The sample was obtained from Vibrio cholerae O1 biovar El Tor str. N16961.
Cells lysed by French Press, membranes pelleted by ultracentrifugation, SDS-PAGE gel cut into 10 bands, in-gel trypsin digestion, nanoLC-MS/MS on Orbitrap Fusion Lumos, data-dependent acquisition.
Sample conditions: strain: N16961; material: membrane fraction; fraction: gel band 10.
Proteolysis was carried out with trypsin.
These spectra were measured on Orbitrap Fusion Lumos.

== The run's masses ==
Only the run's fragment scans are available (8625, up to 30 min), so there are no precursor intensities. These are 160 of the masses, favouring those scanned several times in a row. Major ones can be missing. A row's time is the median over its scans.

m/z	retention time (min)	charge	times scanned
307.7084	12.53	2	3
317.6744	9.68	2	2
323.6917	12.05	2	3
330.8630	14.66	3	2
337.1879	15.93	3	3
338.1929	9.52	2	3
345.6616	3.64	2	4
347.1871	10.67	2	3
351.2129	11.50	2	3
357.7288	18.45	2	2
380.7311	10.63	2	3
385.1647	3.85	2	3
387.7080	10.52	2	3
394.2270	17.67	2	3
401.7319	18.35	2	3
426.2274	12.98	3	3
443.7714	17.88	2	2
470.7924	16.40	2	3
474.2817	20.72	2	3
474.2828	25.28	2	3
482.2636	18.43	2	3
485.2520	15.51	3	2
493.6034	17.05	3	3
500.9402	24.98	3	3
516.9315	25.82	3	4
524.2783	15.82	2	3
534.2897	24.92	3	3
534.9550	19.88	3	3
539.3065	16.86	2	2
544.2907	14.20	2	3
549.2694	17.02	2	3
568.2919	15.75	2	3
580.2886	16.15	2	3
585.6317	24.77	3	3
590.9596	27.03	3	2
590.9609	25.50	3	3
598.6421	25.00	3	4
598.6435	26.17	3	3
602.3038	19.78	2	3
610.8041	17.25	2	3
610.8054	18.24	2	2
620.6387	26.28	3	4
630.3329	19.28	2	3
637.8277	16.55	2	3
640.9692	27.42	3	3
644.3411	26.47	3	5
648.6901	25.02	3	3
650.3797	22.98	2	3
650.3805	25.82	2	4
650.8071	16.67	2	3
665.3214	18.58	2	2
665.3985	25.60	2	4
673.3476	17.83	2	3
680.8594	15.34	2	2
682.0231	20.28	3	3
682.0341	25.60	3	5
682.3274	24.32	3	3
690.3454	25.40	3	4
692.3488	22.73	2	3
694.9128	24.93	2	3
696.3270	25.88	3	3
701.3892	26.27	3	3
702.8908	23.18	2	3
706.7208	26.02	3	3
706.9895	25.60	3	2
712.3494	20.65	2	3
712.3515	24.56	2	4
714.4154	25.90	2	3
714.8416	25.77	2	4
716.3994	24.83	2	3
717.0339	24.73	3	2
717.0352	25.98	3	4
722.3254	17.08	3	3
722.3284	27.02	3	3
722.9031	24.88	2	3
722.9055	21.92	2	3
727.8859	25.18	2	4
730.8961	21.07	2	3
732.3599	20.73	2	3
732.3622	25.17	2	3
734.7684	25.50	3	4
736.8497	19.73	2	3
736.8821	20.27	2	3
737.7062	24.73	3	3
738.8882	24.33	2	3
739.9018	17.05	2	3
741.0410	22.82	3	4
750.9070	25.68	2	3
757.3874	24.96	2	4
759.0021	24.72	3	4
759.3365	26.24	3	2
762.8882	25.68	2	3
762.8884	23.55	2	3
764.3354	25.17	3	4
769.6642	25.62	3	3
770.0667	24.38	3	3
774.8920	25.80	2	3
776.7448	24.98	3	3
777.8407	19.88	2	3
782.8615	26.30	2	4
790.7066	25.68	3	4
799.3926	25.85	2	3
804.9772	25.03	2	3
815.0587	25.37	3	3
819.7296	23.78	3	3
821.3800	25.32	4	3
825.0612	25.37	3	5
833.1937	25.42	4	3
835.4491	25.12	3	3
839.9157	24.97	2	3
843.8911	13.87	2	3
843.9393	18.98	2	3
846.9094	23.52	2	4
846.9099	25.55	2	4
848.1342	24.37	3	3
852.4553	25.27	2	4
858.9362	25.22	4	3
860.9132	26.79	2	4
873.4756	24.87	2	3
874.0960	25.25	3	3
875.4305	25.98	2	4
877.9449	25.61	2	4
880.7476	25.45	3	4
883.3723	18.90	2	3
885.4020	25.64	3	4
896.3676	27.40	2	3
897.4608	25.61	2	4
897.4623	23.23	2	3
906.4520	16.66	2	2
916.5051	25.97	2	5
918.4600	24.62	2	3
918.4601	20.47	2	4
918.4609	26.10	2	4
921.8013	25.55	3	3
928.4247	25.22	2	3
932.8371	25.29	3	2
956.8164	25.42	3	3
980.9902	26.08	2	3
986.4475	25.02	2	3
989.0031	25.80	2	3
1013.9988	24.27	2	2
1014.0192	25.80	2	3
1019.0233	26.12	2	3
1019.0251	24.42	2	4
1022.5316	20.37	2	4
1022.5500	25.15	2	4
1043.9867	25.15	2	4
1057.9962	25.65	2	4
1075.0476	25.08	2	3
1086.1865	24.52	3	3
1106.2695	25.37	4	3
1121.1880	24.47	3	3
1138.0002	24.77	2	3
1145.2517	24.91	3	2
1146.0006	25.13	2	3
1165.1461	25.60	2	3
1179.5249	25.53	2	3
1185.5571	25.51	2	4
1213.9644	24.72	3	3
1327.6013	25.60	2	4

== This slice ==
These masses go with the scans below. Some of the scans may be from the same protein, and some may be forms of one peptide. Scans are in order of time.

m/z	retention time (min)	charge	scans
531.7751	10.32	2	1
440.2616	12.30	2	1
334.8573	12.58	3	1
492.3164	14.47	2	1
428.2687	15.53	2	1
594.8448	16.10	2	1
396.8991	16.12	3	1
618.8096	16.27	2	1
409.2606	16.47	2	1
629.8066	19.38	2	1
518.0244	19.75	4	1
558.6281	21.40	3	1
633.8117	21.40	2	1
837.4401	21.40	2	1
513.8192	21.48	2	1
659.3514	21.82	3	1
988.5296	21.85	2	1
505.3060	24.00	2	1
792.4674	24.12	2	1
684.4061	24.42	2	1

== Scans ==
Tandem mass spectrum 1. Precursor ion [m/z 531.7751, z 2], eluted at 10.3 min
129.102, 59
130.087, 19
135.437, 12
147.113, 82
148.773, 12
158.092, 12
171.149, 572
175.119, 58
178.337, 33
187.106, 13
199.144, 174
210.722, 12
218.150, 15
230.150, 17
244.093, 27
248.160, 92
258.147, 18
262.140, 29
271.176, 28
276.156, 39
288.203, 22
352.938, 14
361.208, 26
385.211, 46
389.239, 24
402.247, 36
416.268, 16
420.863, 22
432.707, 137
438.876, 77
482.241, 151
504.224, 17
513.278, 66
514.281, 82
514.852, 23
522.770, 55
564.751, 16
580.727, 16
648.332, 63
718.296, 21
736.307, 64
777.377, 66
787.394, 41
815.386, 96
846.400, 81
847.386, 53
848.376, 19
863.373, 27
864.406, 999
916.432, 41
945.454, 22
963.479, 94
Ions assigned: 864.406 y7 | 171.149 a2 | 199.144 b2 | 482.241 y8^2 | 432.707 y7^2 | 815.386 b7 | 963.479 y8 | 248.160 y2 | 147.113 y1 | 846.400 y7-H2O | 777.377 y6 | 648.332 y5 | 129.102 y1-H2O | 522.770 parent-H2O^2 | 847.386 y7-NH3 | 916.432 b8 | 787.394 a7 | 130.087 y1-NH3 | 230.150 y2-H2O | 187.106 internal VS
Proposed sequence: VVSEDRETK (very strong, 99%)

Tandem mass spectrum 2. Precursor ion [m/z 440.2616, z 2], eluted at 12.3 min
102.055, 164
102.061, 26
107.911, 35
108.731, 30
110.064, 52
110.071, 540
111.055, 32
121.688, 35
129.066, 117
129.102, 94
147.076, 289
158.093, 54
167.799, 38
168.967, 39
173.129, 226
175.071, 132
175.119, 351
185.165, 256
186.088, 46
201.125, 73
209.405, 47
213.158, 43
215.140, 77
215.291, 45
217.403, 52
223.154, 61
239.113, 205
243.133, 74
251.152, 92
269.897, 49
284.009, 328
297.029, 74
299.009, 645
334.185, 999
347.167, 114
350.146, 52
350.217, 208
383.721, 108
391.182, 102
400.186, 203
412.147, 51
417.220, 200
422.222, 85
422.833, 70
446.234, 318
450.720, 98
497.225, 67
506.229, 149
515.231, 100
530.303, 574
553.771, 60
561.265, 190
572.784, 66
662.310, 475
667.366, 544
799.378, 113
Ions assigned: 334.185 y5^2 | 530.303 y4 | 667.366 y5 | 110.071 H immonium | 175.119 y1 | 185.165 a2 | 350.217 b3 | 400.186 y3-NH3 | 417.220 y3 | 383.721 y6^2 | 251.152 internal HL | 223.154 b4-H2O^2 | 158.093 y1-NH3 | 213.158 b2
Proposed sequence: LVHLQNR (very strong, 98%)
Looks chimeric with: SSIETHTDVGDR/3 at m/z 439.54, with 175.071 b2 | 347.167 y3 | 446.234 y4 | 561.265 y5 | 662.310 y6

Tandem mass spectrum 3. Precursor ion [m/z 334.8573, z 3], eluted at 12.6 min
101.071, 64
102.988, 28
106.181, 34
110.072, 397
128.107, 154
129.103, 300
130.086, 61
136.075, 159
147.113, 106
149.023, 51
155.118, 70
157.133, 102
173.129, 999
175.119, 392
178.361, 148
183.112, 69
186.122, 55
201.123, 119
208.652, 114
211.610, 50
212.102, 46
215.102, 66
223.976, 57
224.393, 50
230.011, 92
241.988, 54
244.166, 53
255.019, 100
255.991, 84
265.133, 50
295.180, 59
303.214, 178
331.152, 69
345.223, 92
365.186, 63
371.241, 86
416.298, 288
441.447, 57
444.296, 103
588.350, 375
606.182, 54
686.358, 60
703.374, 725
Ions assigned: 173.129 a2 | 703.374 y6 | 175.119 y1 | 588.350 y5 | 416.298 y3 | 303.214 y2 | 201.123 b2 | 208.652 y3^2 | 183.112 b2-H2O | 215.102 internal VD | 686.358 y6-NH3
Proposed sequence: VTVDGDIKR (very strong, 99%)

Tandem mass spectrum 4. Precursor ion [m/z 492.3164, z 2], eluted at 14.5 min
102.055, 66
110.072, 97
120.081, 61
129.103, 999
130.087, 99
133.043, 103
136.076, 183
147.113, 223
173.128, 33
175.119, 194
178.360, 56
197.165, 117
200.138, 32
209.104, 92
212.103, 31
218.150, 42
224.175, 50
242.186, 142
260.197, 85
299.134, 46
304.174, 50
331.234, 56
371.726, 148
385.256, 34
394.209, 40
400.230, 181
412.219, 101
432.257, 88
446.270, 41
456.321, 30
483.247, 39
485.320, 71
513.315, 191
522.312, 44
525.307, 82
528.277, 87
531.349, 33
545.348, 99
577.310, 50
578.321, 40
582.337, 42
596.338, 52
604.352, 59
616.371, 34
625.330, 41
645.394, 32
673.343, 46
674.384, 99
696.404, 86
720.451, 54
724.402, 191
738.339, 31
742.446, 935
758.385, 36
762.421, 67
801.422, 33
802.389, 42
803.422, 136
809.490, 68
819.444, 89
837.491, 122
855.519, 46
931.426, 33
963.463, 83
Ions assigned: 129.103 y1-H2O | 742.446 y7 | 147.113 y1 | 371.726 y7^2 | 242.186 b2 | 412.219 internal IPNS | 130.087 y1-NH3 | 525.307 internal PNSII | 331.234 y3 | 596.338 internal PNSIIA | 224.175 b2-H2O | 299.134 internal PNS | 218.150 y2 | 531.349 y5 | 645.394 y6 | 200.138 y2-H2O
Proposed sequence: KIPNSIIAK (very strong, 99%)
Looks chimeric with: RTAAIC(cam)EELKER/3 at m/z 492.59, with 175.119 y1 | 400.230 b4 | 432.257 y3 | 513.315 b5 | 673.343 b6 | 674.384 y5 | 802.389 b7 | 803.422 y6 | 931.426 b8 | 963.463 y7

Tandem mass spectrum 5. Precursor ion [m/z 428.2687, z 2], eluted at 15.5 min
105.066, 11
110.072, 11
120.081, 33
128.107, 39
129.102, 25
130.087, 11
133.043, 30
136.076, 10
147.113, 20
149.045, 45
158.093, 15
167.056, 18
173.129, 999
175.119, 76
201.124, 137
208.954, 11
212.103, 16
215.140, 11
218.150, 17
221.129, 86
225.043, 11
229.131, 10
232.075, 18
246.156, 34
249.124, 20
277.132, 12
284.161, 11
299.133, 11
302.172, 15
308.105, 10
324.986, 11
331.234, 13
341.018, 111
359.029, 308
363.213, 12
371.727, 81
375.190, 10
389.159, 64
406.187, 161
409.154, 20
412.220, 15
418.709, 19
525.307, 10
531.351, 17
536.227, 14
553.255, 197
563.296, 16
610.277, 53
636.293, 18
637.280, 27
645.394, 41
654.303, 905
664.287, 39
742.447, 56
Compared with scan 4, this peptide measures about 128.10 Da lighter. Shared peaks include that scan's y1, y2, y3, y5, y6, y7 and y7^2.
Ions assigned: 201.124 y2-NH3 | 371.727 y7^2 | 742.447 y7 | 645.394 y6 | 129.102 y1-H2O | 147.113 y1 | 218.150 y2 | 531.351 y5 | 412.220 b4 | 331.234 y3 | 363.213 y7-NH3^2 | 130.087 y1-NH3 | 525.307 b5
Proposed sequence: IPNSIIAK (strong, 90%)
Looks chimeric with: SITFC(cam)AR/2 at m/z 427.71, with 175.119 y1 | 246.156 y2 | 302.172 b3 | 406.187 y3 | 553.255 y4 | 654.303 y5

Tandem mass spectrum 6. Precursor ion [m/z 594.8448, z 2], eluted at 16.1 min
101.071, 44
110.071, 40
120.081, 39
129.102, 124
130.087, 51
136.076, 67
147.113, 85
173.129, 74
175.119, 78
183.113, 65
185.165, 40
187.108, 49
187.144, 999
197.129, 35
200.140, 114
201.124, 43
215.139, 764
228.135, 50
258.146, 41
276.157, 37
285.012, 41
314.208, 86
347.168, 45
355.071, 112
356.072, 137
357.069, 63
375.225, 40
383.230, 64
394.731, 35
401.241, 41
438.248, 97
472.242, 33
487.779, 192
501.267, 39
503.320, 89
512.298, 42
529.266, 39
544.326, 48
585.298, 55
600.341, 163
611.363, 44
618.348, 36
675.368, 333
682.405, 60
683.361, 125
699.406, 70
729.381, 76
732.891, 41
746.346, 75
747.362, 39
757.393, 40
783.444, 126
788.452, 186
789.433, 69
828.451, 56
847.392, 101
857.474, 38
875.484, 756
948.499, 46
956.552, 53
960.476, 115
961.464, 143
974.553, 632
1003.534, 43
Ions assigned: 187.144 a2 | 215.139 b2 | 875.484 y8 | 974.553 y9 | 675.368 y6 | 487.779 y9^2 | 788.452 y7 | 600.341 y5-H2O | 129.102 y1-H2O | 438.248 y8^2 | 503.320 y4 | 314.208 b3 | 147.113 y1 | 173.129 internal SL-CO | 183.113 internal SL-H2O | 383.230 b4-H2O | 130.087 y1-NH3 | 187.108 internal VS | 544.326 y10^2 | 201.124 internal SL | 258.146 y2-H2O | 401.241 b4 | 375.225 y3 | 857.474 y8-H2O | 276.157 y2 | 618.348 y5 | 197.129 b2-H2O | 394.731 y7^2 | 472.242 internal DKVE
Proposed sequence: TLVSLGDKVEK (very strong, 99%)
Looks chimeric with: DAGYTAVISHR/2 at m/z 595.30, with 175.119 y1 | 512.298 y4 | 611.363 y5 | 682.405 y6 | 783.444 y7 | 1003.534 y9

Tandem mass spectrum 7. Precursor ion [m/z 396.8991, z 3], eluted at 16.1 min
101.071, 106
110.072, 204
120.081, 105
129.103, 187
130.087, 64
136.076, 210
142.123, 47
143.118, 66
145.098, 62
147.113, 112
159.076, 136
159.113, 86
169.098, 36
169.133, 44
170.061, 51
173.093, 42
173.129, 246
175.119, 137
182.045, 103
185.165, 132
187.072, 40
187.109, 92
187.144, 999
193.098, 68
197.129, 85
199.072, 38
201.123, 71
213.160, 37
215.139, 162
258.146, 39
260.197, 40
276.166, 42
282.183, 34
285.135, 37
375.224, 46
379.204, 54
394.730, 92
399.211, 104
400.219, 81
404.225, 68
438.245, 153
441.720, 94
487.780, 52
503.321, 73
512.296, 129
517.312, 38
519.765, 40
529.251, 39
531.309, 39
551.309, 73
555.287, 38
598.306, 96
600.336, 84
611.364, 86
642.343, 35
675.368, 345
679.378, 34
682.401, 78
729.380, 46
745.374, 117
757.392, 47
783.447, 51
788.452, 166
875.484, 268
Same neutral mass as scan 6, in a different charge state and at about the same time. Recurring here: that scan's y3, y4, y6, y7, y7^2, y8, y8^2 and y9^2.
Ions assigned: 187.144 a2 | 675.368 y6 | 875.484 y8 | 173.129 internal SL-CO | 129.103 y1-H2O | 788.452 y7 | 215.139 b2 | 438.245 y8^2 | 185.165 internal LV-CO | 147.113 y1 | 187.109 internal VS | 394.730 y7^2 | 159.113 internal VS-CO | 197.129 b2-H2O | 600.336 y5-H2O | 400.219 internal GDKV | 503.321 y4 | 201.123 internal SL | 130.087 y1-NH3 | 487.780 y9^2 | 375.224 y3 | 258.146 y2-H2O | 213.160 internal LV | 169.098 internal VS-H2O
Proposed sequence: TLVSLGDKVEK (very strong, 99%)
Looks chimeric with: DAGYTAVISHR/3 at m/z 397.21, with 175.119 y1 | 187.072 b2 | 399.211 y3 | 512.296 y4 | 611.364 y5 | 682.401 y6 | 783.447 y7

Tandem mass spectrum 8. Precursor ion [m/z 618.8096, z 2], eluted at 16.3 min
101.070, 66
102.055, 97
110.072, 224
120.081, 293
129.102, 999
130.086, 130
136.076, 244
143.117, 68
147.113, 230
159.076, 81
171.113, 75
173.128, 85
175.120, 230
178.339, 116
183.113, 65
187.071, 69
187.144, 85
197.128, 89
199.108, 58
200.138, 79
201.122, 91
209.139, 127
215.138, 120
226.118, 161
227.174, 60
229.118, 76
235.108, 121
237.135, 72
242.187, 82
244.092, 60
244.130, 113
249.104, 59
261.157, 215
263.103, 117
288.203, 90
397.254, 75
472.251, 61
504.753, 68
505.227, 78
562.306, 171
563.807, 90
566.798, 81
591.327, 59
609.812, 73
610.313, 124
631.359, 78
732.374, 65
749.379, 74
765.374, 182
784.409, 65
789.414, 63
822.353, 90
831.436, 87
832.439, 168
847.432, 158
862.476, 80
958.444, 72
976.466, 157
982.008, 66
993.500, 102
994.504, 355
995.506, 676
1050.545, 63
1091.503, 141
Ions assigned: 129.102 y1-H2O | 120.081 F immonium | 147.113 y1 | 261.157 y2 | 765.374 y6 | 976.466 b8 | 130.086 y1-NH3 | 244.130 y2-NH3 | 102.055 E immonium | 201.122 a2 | 505.227 y4 | 229.118 b2 | 609.812 parent-H2O^2 | 958.444 b8-H2O | 504.753 y8^2
Proposed sequence: LDDKFIEDNK (very strong, 99%)

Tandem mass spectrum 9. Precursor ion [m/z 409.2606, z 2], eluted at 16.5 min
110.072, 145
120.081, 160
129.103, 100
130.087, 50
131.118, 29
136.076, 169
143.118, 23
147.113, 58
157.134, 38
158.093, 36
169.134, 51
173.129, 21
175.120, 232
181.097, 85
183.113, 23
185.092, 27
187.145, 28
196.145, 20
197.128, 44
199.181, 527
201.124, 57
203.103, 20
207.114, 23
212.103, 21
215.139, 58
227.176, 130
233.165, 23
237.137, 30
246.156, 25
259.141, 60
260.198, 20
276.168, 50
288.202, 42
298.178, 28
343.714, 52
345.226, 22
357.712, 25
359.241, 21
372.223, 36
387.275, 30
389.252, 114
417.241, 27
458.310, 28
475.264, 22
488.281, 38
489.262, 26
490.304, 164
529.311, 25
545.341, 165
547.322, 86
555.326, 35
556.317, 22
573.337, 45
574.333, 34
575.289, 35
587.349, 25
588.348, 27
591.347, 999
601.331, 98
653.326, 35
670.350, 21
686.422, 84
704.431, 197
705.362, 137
Ions assigned: 591.347 y5 | 199.181 a2 | 175.120 y1 | 704.431 y6 | 490.304 y4 | 227.176 b2 | 389.252 y3 | 686.422 y6-H2O | 259.141 y2-NH3 | 215.139 internal LT | 343.714 y6-H2O^2 | 276.168 y2 | 573.337 y5-H2O | 197.128 internal LT-H2O | 158.093 y1-NH3 | 372.223 y3-NH3 | 237.137 y4-NH3^2 | 187.145 internal LT-CO | 185.092 internal TT-H2O | 203.103 internal TT
Proposed sequence: LLTTLTR (very strong, 99%)

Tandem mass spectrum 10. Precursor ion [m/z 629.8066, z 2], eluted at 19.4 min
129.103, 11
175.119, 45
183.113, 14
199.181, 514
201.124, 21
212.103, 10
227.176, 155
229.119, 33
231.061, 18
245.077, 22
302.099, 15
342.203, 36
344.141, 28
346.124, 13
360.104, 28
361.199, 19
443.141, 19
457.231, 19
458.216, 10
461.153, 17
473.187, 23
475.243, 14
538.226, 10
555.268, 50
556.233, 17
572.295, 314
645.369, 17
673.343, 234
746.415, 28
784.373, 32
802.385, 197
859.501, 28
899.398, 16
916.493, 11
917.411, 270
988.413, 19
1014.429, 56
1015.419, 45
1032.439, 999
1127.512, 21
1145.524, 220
Ions assigned: 1032.439 y8 | 199.181 a2 | 572.295 y4 | 917.411 y7 | 673.343 y5 | 1145.524 y9 | 802.385 y6 | 227.176 b2 | 1014.429 y8-H2O | 555.268 y4-NH3 | 1015.419 y8-NH3 | 175.119 y1 | 342.203 b3 | 229.119 internal LD | 784.373 b7 | 360.104 internal DDE | 473.187 internal LDDE | 245.077 internal DE | 201.124 internal LD-CO | 1127.512 y9-H2O | 457.231 b4 | 361.199 y2 | 231.061 internal DD | 461.153 internal DDET | 899.398 y7-H2O | 475.243 y3 | 346.124 internal DET | 212.103 internal PN | 458.216 y3-NH3
Proposed sequence: ILDDETPNWR (very strong, 99%)
Looks chimeric with: GDEVLTSGGLVGR/2 at m/z 630.33, with 302.099 b3 | 645.369 y7 | 746.415 y8 | 859.501 y9

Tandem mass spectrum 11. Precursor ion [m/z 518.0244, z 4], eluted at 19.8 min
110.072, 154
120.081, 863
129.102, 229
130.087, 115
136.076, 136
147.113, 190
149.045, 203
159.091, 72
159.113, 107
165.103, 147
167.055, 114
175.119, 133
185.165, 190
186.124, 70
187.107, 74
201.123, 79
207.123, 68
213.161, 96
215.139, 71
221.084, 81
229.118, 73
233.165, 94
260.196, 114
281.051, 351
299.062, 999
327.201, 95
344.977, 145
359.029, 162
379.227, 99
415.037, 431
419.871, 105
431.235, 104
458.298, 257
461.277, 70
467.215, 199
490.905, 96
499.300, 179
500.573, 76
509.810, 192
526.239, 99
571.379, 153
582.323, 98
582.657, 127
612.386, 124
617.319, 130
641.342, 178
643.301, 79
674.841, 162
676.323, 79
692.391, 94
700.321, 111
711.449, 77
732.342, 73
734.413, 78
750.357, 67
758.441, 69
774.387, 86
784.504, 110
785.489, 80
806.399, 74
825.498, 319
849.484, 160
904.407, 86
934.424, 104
Ions assigned: 120.081 F immonium | 458.298 y4 | 129.102 y1-H2O | 467.215 b11^3 | 509.810 y9^2 | 147.113 y1 | 641.342 y16^3 | 110.072 H immonium | 571.379 y5 | 130.087 y1-NH3 | 260.196 y2 | 700.321 b11^2 | 784.504 y7 | 526.239 b8^2 | 327.201 internal NVL | 692.391 y12^2 | 643.301 b10^2 | 806.399 b13^2 | 461.277 y8^2
Proposed sequence: FC(cam)QHLHVEPHNVLPTLK (very strong, 99%)
Looks chimeric with: ASFREDLDWQQR/3 at m/z 517.58, with 175.119 y1 | 431.235 y3 | 617.319 y4 | 732.342 y5 | 934.424 b8

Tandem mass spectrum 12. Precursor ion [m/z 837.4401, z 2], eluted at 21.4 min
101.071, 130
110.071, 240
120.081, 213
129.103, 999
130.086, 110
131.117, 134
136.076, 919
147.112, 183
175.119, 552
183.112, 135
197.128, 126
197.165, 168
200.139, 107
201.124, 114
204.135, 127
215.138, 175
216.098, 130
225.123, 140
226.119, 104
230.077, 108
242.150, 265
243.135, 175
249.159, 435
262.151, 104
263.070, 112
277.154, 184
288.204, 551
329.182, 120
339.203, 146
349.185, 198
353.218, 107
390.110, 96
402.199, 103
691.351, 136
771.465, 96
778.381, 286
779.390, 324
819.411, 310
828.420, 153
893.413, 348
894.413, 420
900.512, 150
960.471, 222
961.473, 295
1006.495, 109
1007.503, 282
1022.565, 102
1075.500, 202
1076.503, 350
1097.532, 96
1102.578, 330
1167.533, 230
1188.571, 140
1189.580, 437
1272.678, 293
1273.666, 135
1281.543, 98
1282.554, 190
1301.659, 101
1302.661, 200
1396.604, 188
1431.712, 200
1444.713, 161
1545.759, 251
Ions assigned: 175.119 y1 | 288.204 y2 | 1102.578 y9 | 1272.678 y11 | 1545.759 y14 | 1444.713 y13 | 828.420 parent-H2O^2 | 900.512 y7 | 101.071 Q immonium | 402.199 b4 | 771.465 y6
Proposed sequence: KTGDGLSDEELQLLR (very strong, 99%)
Looks chimeric with: YLNDC(cam)IDSGWVSSR/2 at m/z 836.38, with 262.151 y2 | 277.154 b2 | 349.185 y3 | 691.351 y6 | 778.381 y7 | 893.413 y8 | 1006.495 y9

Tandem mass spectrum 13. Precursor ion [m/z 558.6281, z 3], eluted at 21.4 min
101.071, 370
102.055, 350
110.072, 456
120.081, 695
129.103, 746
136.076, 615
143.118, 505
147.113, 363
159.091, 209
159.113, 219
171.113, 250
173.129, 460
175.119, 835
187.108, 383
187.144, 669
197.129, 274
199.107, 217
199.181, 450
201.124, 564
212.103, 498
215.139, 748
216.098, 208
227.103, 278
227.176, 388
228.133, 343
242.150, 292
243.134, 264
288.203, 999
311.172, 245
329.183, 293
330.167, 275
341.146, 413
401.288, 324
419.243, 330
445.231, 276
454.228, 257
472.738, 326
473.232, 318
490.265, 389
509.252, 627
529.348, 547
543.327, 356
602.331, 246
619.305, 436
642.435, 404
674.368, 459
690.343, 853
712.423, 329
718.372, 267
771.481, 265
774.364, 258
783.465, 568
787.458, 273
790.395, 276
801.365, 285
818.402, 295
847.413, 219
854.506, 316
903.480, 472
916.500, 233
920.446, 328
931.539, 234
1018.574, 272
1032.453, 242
The same neutral mass as scan 12, in a different charge state and at about the same time. The peaks in common include that scan's y1, y2 and y6.
Ions assigned: 288.203 y2 | 175.119 y1 | 529.348 y4 | 642.435 y5 | 101.071 Q immonium | 102.055 E immonium | 401.288 y3 | 330.167 b7^2 | 771.481 y6 | 774.364 b8 | 1032.453 b10
Proposed sequence: KTGDGLSDEELQLLR (very strong, 99%)

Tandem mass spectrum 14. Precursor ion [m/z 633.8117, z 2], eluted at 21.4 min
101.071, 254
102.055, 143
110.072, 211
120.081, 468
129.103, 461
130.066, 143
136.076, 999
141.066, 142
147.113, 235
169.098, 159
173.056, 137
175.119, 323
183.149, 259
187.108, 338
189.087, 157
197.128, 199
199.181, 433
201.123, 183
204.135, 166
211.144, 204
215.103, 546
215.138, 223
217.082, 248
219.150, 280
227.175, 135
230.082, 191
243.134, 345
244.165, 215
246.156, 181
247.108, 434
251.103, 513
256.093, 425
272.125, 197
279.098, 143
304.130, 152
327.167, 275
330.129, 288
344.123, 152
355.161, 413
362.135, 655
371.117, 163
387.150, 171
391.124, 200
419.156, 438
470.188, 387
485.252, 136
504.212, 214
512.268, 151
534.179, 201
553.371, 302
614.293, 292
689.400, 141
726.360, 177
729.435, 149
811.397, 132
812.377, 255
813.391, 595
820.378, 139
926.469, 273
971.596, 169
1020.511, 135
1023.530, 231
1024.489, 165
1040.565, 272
Ions assigned: 813.391 y7 | 120.081 F immonium | 175.119 y1 | 926.469 y8 | 1023.530 y9 | 726.360 y6 | 512.268 y9^2 | 173.056 b2
Proposed sequence: GDAPLSMSFVSR (strong, 90%)

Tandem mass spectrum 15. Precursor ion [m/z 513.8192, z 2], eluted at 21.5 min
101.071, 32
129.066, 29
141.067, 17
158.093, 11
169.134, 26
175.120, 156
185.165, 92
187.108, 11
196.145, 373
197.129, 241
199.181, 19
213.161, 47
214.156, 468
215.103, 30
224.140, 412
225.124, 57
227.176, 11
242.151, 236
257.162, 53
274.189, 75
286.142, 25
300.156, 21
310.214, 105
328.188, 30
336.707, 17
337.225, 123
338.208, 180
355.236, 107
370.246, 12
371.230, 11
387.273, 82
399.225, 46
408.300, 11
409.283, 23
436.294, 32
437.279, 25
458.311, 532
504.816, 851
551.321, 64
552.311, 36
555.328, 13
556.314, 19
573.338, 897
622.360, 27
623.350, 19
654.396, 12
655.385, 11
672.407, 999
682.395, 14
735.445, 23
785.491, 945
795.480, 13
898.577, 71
Ions assigned: 672.407 y6 | 785.491 y7 | 573.338 y5 | 504.816 parent-H2O^2 | 458.311 y4 | 214.156 a2 | 224.140 b2-H2O | 242.151 b2 | 338.208 b3-NH3 | 175.120 y1 | 337.225 b3-H2O | 355.236 b3 | 185.165 internal IV-CO | 387.273 y3 | 274.189 y2 | 898.577 y8 | 551.321 b5-H2O | 225.124 b2-NH3 | 257.162 y2-NH3 | 213.161 internal IV | 399.225 internal IVDA | 436.294 b4-H2O | 101.071 a1 | 328.188 internal IVD | 215.103 internal VD | 622.360 b6-H2O | 286.142 internal VDA | 437.279 b4-NH3 | 735.445 b7-H2O | 300.156 internal DAI | 199.181 internal LI-CO | 556.314 y5-NH3 | 336.707 y6^2 | 555.328 y5-H2O | 654.396 y6-H2O | 370.246 y3-NH3 | 227.176 internal LI | 187.108 internal VD-CO | 158.093 y1-NH3 | 655.385 y6-NH3
Proposed sequence: QLIVDAIVR (very strong, 99%)

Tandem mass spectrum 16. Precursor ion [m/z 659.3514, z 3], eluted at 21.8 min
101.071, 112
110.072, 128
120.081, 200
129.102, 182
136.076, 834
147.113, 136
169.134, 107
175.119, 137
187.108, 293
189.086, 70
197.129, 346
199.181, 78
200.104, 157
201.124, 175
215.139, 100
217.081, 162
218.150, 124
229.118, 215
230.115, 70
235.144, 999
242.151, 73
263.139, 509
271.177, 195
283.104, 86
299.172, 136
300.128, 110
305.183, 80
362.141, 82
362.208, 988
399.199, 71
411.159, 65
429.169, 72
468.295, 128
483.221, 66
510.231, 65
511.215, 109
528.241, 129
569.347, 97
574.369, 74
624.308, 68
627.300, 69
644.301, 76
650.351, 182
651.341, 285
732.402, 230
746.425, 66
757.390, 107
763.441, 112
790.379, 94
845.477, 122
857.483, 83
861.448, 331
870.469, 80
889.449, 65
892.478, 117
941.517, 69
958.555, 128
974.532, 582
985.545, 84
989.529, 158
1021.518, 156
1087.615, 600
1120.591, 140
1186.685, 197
Ions assigned: 235.144 a2 | 362.208 b3 | 136.076 Y immonium | 1087.615 y9 | 974.532 y8 | 263.139 b2 | 861.448 y7 | 732.402 y6 | 229.118 internal VE | 1186.685 y10 | 129.102 y1-H2O | 201.124 y2-NH3 | 147.113 y1 | 468.295 y4 | 110.072 H immonium | 218.150 y2 | 101.071 Q immonium | 569.347 y5 | 790.379 b7 | 644.301 b6-H2O | 399.199 internal GNQV | 889.449 b8
Proposed sequence: VYVEGNQVIIEYTHLAK (very strong, 99%)

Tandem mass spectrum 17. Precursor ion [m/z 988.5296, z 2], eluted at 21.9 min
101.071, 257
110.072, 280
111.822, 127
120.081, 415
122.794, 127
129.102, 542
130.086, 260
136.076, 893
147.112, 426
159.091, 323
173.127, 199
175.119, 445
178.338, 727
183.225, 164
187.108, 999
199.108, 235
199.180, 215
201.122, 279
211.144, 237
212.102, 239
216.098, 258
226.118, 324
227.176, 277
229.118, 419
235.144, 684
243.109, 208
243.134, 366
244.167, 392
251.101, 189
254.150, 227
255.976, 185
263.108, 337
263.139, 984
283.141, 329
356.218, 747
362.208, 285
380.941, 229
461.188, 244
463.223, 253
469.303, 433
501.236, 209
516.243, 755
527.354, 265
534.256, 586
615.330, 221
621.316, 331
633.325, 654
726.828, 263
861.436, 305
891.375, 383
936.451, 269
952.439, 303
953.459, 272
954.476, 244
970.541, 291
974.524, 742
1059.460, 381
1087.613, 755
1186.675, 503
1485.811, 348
Same neutral mass as scan 16, at another charge and at about the same time. The peaks in common include scan 16's b2, b3, y1, y7, y8, y9 and y10.
Ions assigned: 263.139 b2 | 136.076 Y immonium | 1087.613 y9 | 356.218 internal IIE | 974.524 y8 | 235.144 a2 | 129.102 y1-H2O | 1186.675 y10 | 147.112 y1 | 1485.811 y13 | 861.436 y7 | 362.208 b3 | 110.072 H immonium | 201.122 y2-NH3 | 130.086 y1-NH3 | 101.071 Q immonium
Proposed sequence: VYVEGNQVIIEYTHLAK (very strong, 99%)

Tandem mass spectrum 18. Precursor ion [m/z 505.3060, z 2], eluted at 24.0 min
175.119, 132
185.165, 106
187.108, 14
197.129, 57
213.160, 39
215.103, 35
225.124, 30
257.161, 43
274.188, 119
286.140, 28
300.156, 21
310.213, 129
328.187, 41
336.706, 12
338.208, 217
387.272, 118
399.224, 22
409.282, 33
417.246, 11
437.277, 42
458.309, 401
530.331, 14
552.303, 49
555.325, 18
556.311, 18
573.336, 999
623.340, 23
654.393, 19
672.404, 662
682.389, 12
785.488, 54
Relative to scan 15, the neutral mass is about 17.03 Da lighter. Shared peaks include scan 15's y1, y2, y3, y4, y5, y6, y6^2 and y7. Shifted by that mass: that scan's b2 to 225.124, b3 to 338.208.
Ions assigned: 573.336 y5 | 672.404 y6 | 458.309 y4 | 338.208 b3 | 175.119 y1 | 310.213 a3 | 274.188 y2 | 387.272 y3 | 185.165 internal IV-CO | 197.129 a2 | 785.488 y7 | 552.303 b5 | 257.161 y2-NH3 | 437.277 b4 | 328.187 internal IVD | 213.160 internal IV | 215.103 internal VD | 409.282 a4 | 225.124 b2 | 286.140 internal VDA | 623.340 b6 | 399.224 internal IVDA | 300.156 internal DAI | 654.393 y6-H2O | 556.311 y5-NH3 | 555.325 y5-H2O | 187.108 internal VD-CO | 336.706 y6^2
Proposed sequence: (pyro)-QLIVDAIVR (very strong, 99%)

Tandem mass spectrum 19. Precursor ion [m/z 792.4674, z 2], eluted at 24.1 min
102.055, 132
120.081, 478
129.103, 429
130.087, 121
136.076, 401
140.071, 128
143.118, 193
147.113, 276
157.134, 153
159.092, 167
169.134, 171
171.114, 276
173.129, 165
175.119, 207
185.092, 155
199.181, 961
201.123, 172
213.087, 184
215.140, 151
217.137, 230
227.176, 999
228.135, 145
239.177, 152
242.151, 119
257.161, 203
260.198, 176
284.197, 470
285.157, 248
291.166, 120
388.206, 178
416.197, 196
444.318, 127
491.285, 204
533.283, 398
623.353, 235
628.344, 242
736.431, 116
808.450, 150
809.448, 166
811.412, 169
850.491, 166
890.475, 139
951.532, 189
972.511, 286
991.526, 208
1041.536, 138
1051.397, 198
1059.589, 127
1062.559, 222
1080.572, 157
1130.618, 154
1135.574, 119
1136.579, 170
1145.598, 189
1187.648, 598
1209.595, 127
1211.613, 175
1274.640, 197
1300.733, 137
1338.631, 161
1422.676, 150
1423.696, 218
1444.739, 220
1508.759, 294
Ions assigned: 1187.648 y11 | 284.197 b3 | 129.103 y1-H2O | 147.113 y1 | 171.114 b2 | 143.118 a2 | 260.198 y2 | 1130.618 y10 | 1041.536 b10 | 1300.733 y12 | 102.055 E immonium | 444.318 y4 | 1059.589 y9 | 130.087 y1-NH3
Proposed sequence: IGIIGAMQQEVAILK (strong, 90%)

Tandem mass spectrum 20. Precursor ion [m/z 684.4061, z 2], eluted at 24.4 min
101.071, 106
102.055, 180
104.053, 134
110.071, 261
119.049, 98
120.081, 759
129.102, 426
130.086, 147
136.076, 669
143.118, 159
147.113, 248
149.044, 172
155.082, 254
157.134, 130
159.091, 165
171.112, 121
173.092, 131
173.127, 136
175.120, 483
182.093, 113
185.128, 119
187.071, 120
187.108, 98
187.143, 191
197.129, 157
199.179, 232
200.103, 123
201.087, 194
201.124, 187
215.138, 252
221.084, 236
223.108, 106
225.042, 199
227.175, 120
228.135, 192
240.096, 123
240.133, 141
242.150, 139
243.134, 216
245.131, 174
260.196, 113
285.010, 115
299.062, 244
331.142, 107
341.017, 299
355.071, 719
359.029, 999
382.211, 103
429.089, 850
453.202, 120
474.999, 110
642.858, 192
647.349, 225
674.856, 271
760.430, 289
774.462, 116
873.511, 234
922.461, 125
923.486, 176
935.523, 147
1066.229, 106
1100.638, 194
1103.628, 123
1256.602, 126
Ions assigned: none made
Proposed sequence: unassigned

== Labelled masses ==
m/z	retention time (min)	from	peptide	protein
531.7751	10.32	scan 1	VVSEDRETK	CRM domain-containing protein (Q9KU88)
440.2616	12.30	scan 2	LVHLQNR	HTH cro/C1-type domain-containing protein (Q9KMP9)
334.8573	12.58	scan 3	VTVDGDIKR	HTH cro/C1-type domain-containing protein (Q9KMP9)
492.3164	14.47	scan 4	KIPNSIIAK	Succinylglutamate desuccinylase/Aspartoacylase catalytic domain-containing protein (Q9KPT0)
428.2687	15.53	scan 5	IPNSIIAK	Succinylglutamate desuccinylase/Aspartoacylase catalytic domain-containing protein (Q9KPT0)
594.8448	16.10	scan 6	TLVSLGDKVEK	Succinylglutamate desuccinylase/Aspartoacylase catalytic domain-containing protein (Q9KPT0)
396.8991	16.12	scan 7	TLVSLGDKVEK	Succinylglutamate desuccinylase/Aspartoacylase catalytic domain-containing protein (Q9KPT0)
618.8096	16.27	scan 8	LDDKFIEDNK	Cytochrome d ubiquinol oxidase, subunit II (Q9KR04)
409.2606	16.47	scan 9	LLTTLTR	ABC transporter, ATP-binding protein (Q9KRL0)
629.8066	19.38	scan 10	ILDDETPNWR	Phage shock protein B (Q9KRG5)
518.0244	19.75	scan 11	FC(cam)QHLHVEPHNVLPTLK	HTH cro/C1-type domain-containing protein (Q9KMP9)
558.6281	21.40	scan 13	KTGDGLSDEELQLLR	Phage shock protein B (Q9KRG5)
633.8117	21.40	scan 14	GDAPLSMSFVSR	HTH cro/C1-type domain-containing protein (Q9KMP9)
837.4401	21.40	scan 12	KTGDGLSDEELQLLR	Phage shock protein B (Q9KRG5)
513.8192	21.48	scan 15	QLIVDAIVR	CRM domain-containing protein (Q9KU88)
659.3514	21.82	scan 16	VYVEGNQVIIEYTHLAK	HTH cro/C1-type domain-containing protein (Q9KMP9)
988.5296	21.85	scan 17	VYVEGNQVIIEYTHLAK	HTH cro/C1-type domain-containing protein (Q9KMP9)
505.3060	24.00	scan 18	(pyro)-QLIVDAIVR	CRM domain-containing protein (Q9KU88)
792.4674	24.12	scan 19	IGIIGAMQQEVAILK	mtnN
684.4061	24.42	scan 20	unknown	-

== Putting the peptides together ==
- Scans 1, 15 and 18: 2 peptides of CRM domain-containing protein (VC_0635, Q9KU88). These scans cover residues 51-68 of its 98 residues.
- Scans 2, 3, 11, 14, 16 and 17: 5 peptides of HTH cro/C1-type domain-containing protein (VC_A0271, Q9KMP9). These scans cover residues 46-74 and 83-115 of its 115 residues.
- Scans 4, 5, 6 and 7: 3 peptides of Succinylglutamate desuccinylase/Aspartoacylase catalytic domain-containing protein (VC_2282, Q9KPT0). These scans cover residues 248-256 and 271-281 of its 362 residues.
- Scans 10, 12 and 13: 2 peptides of Phage shock protein B (VC_1677, Q9KRG5). These scans cover residues 31-45 and 64-73 of its 77 residues.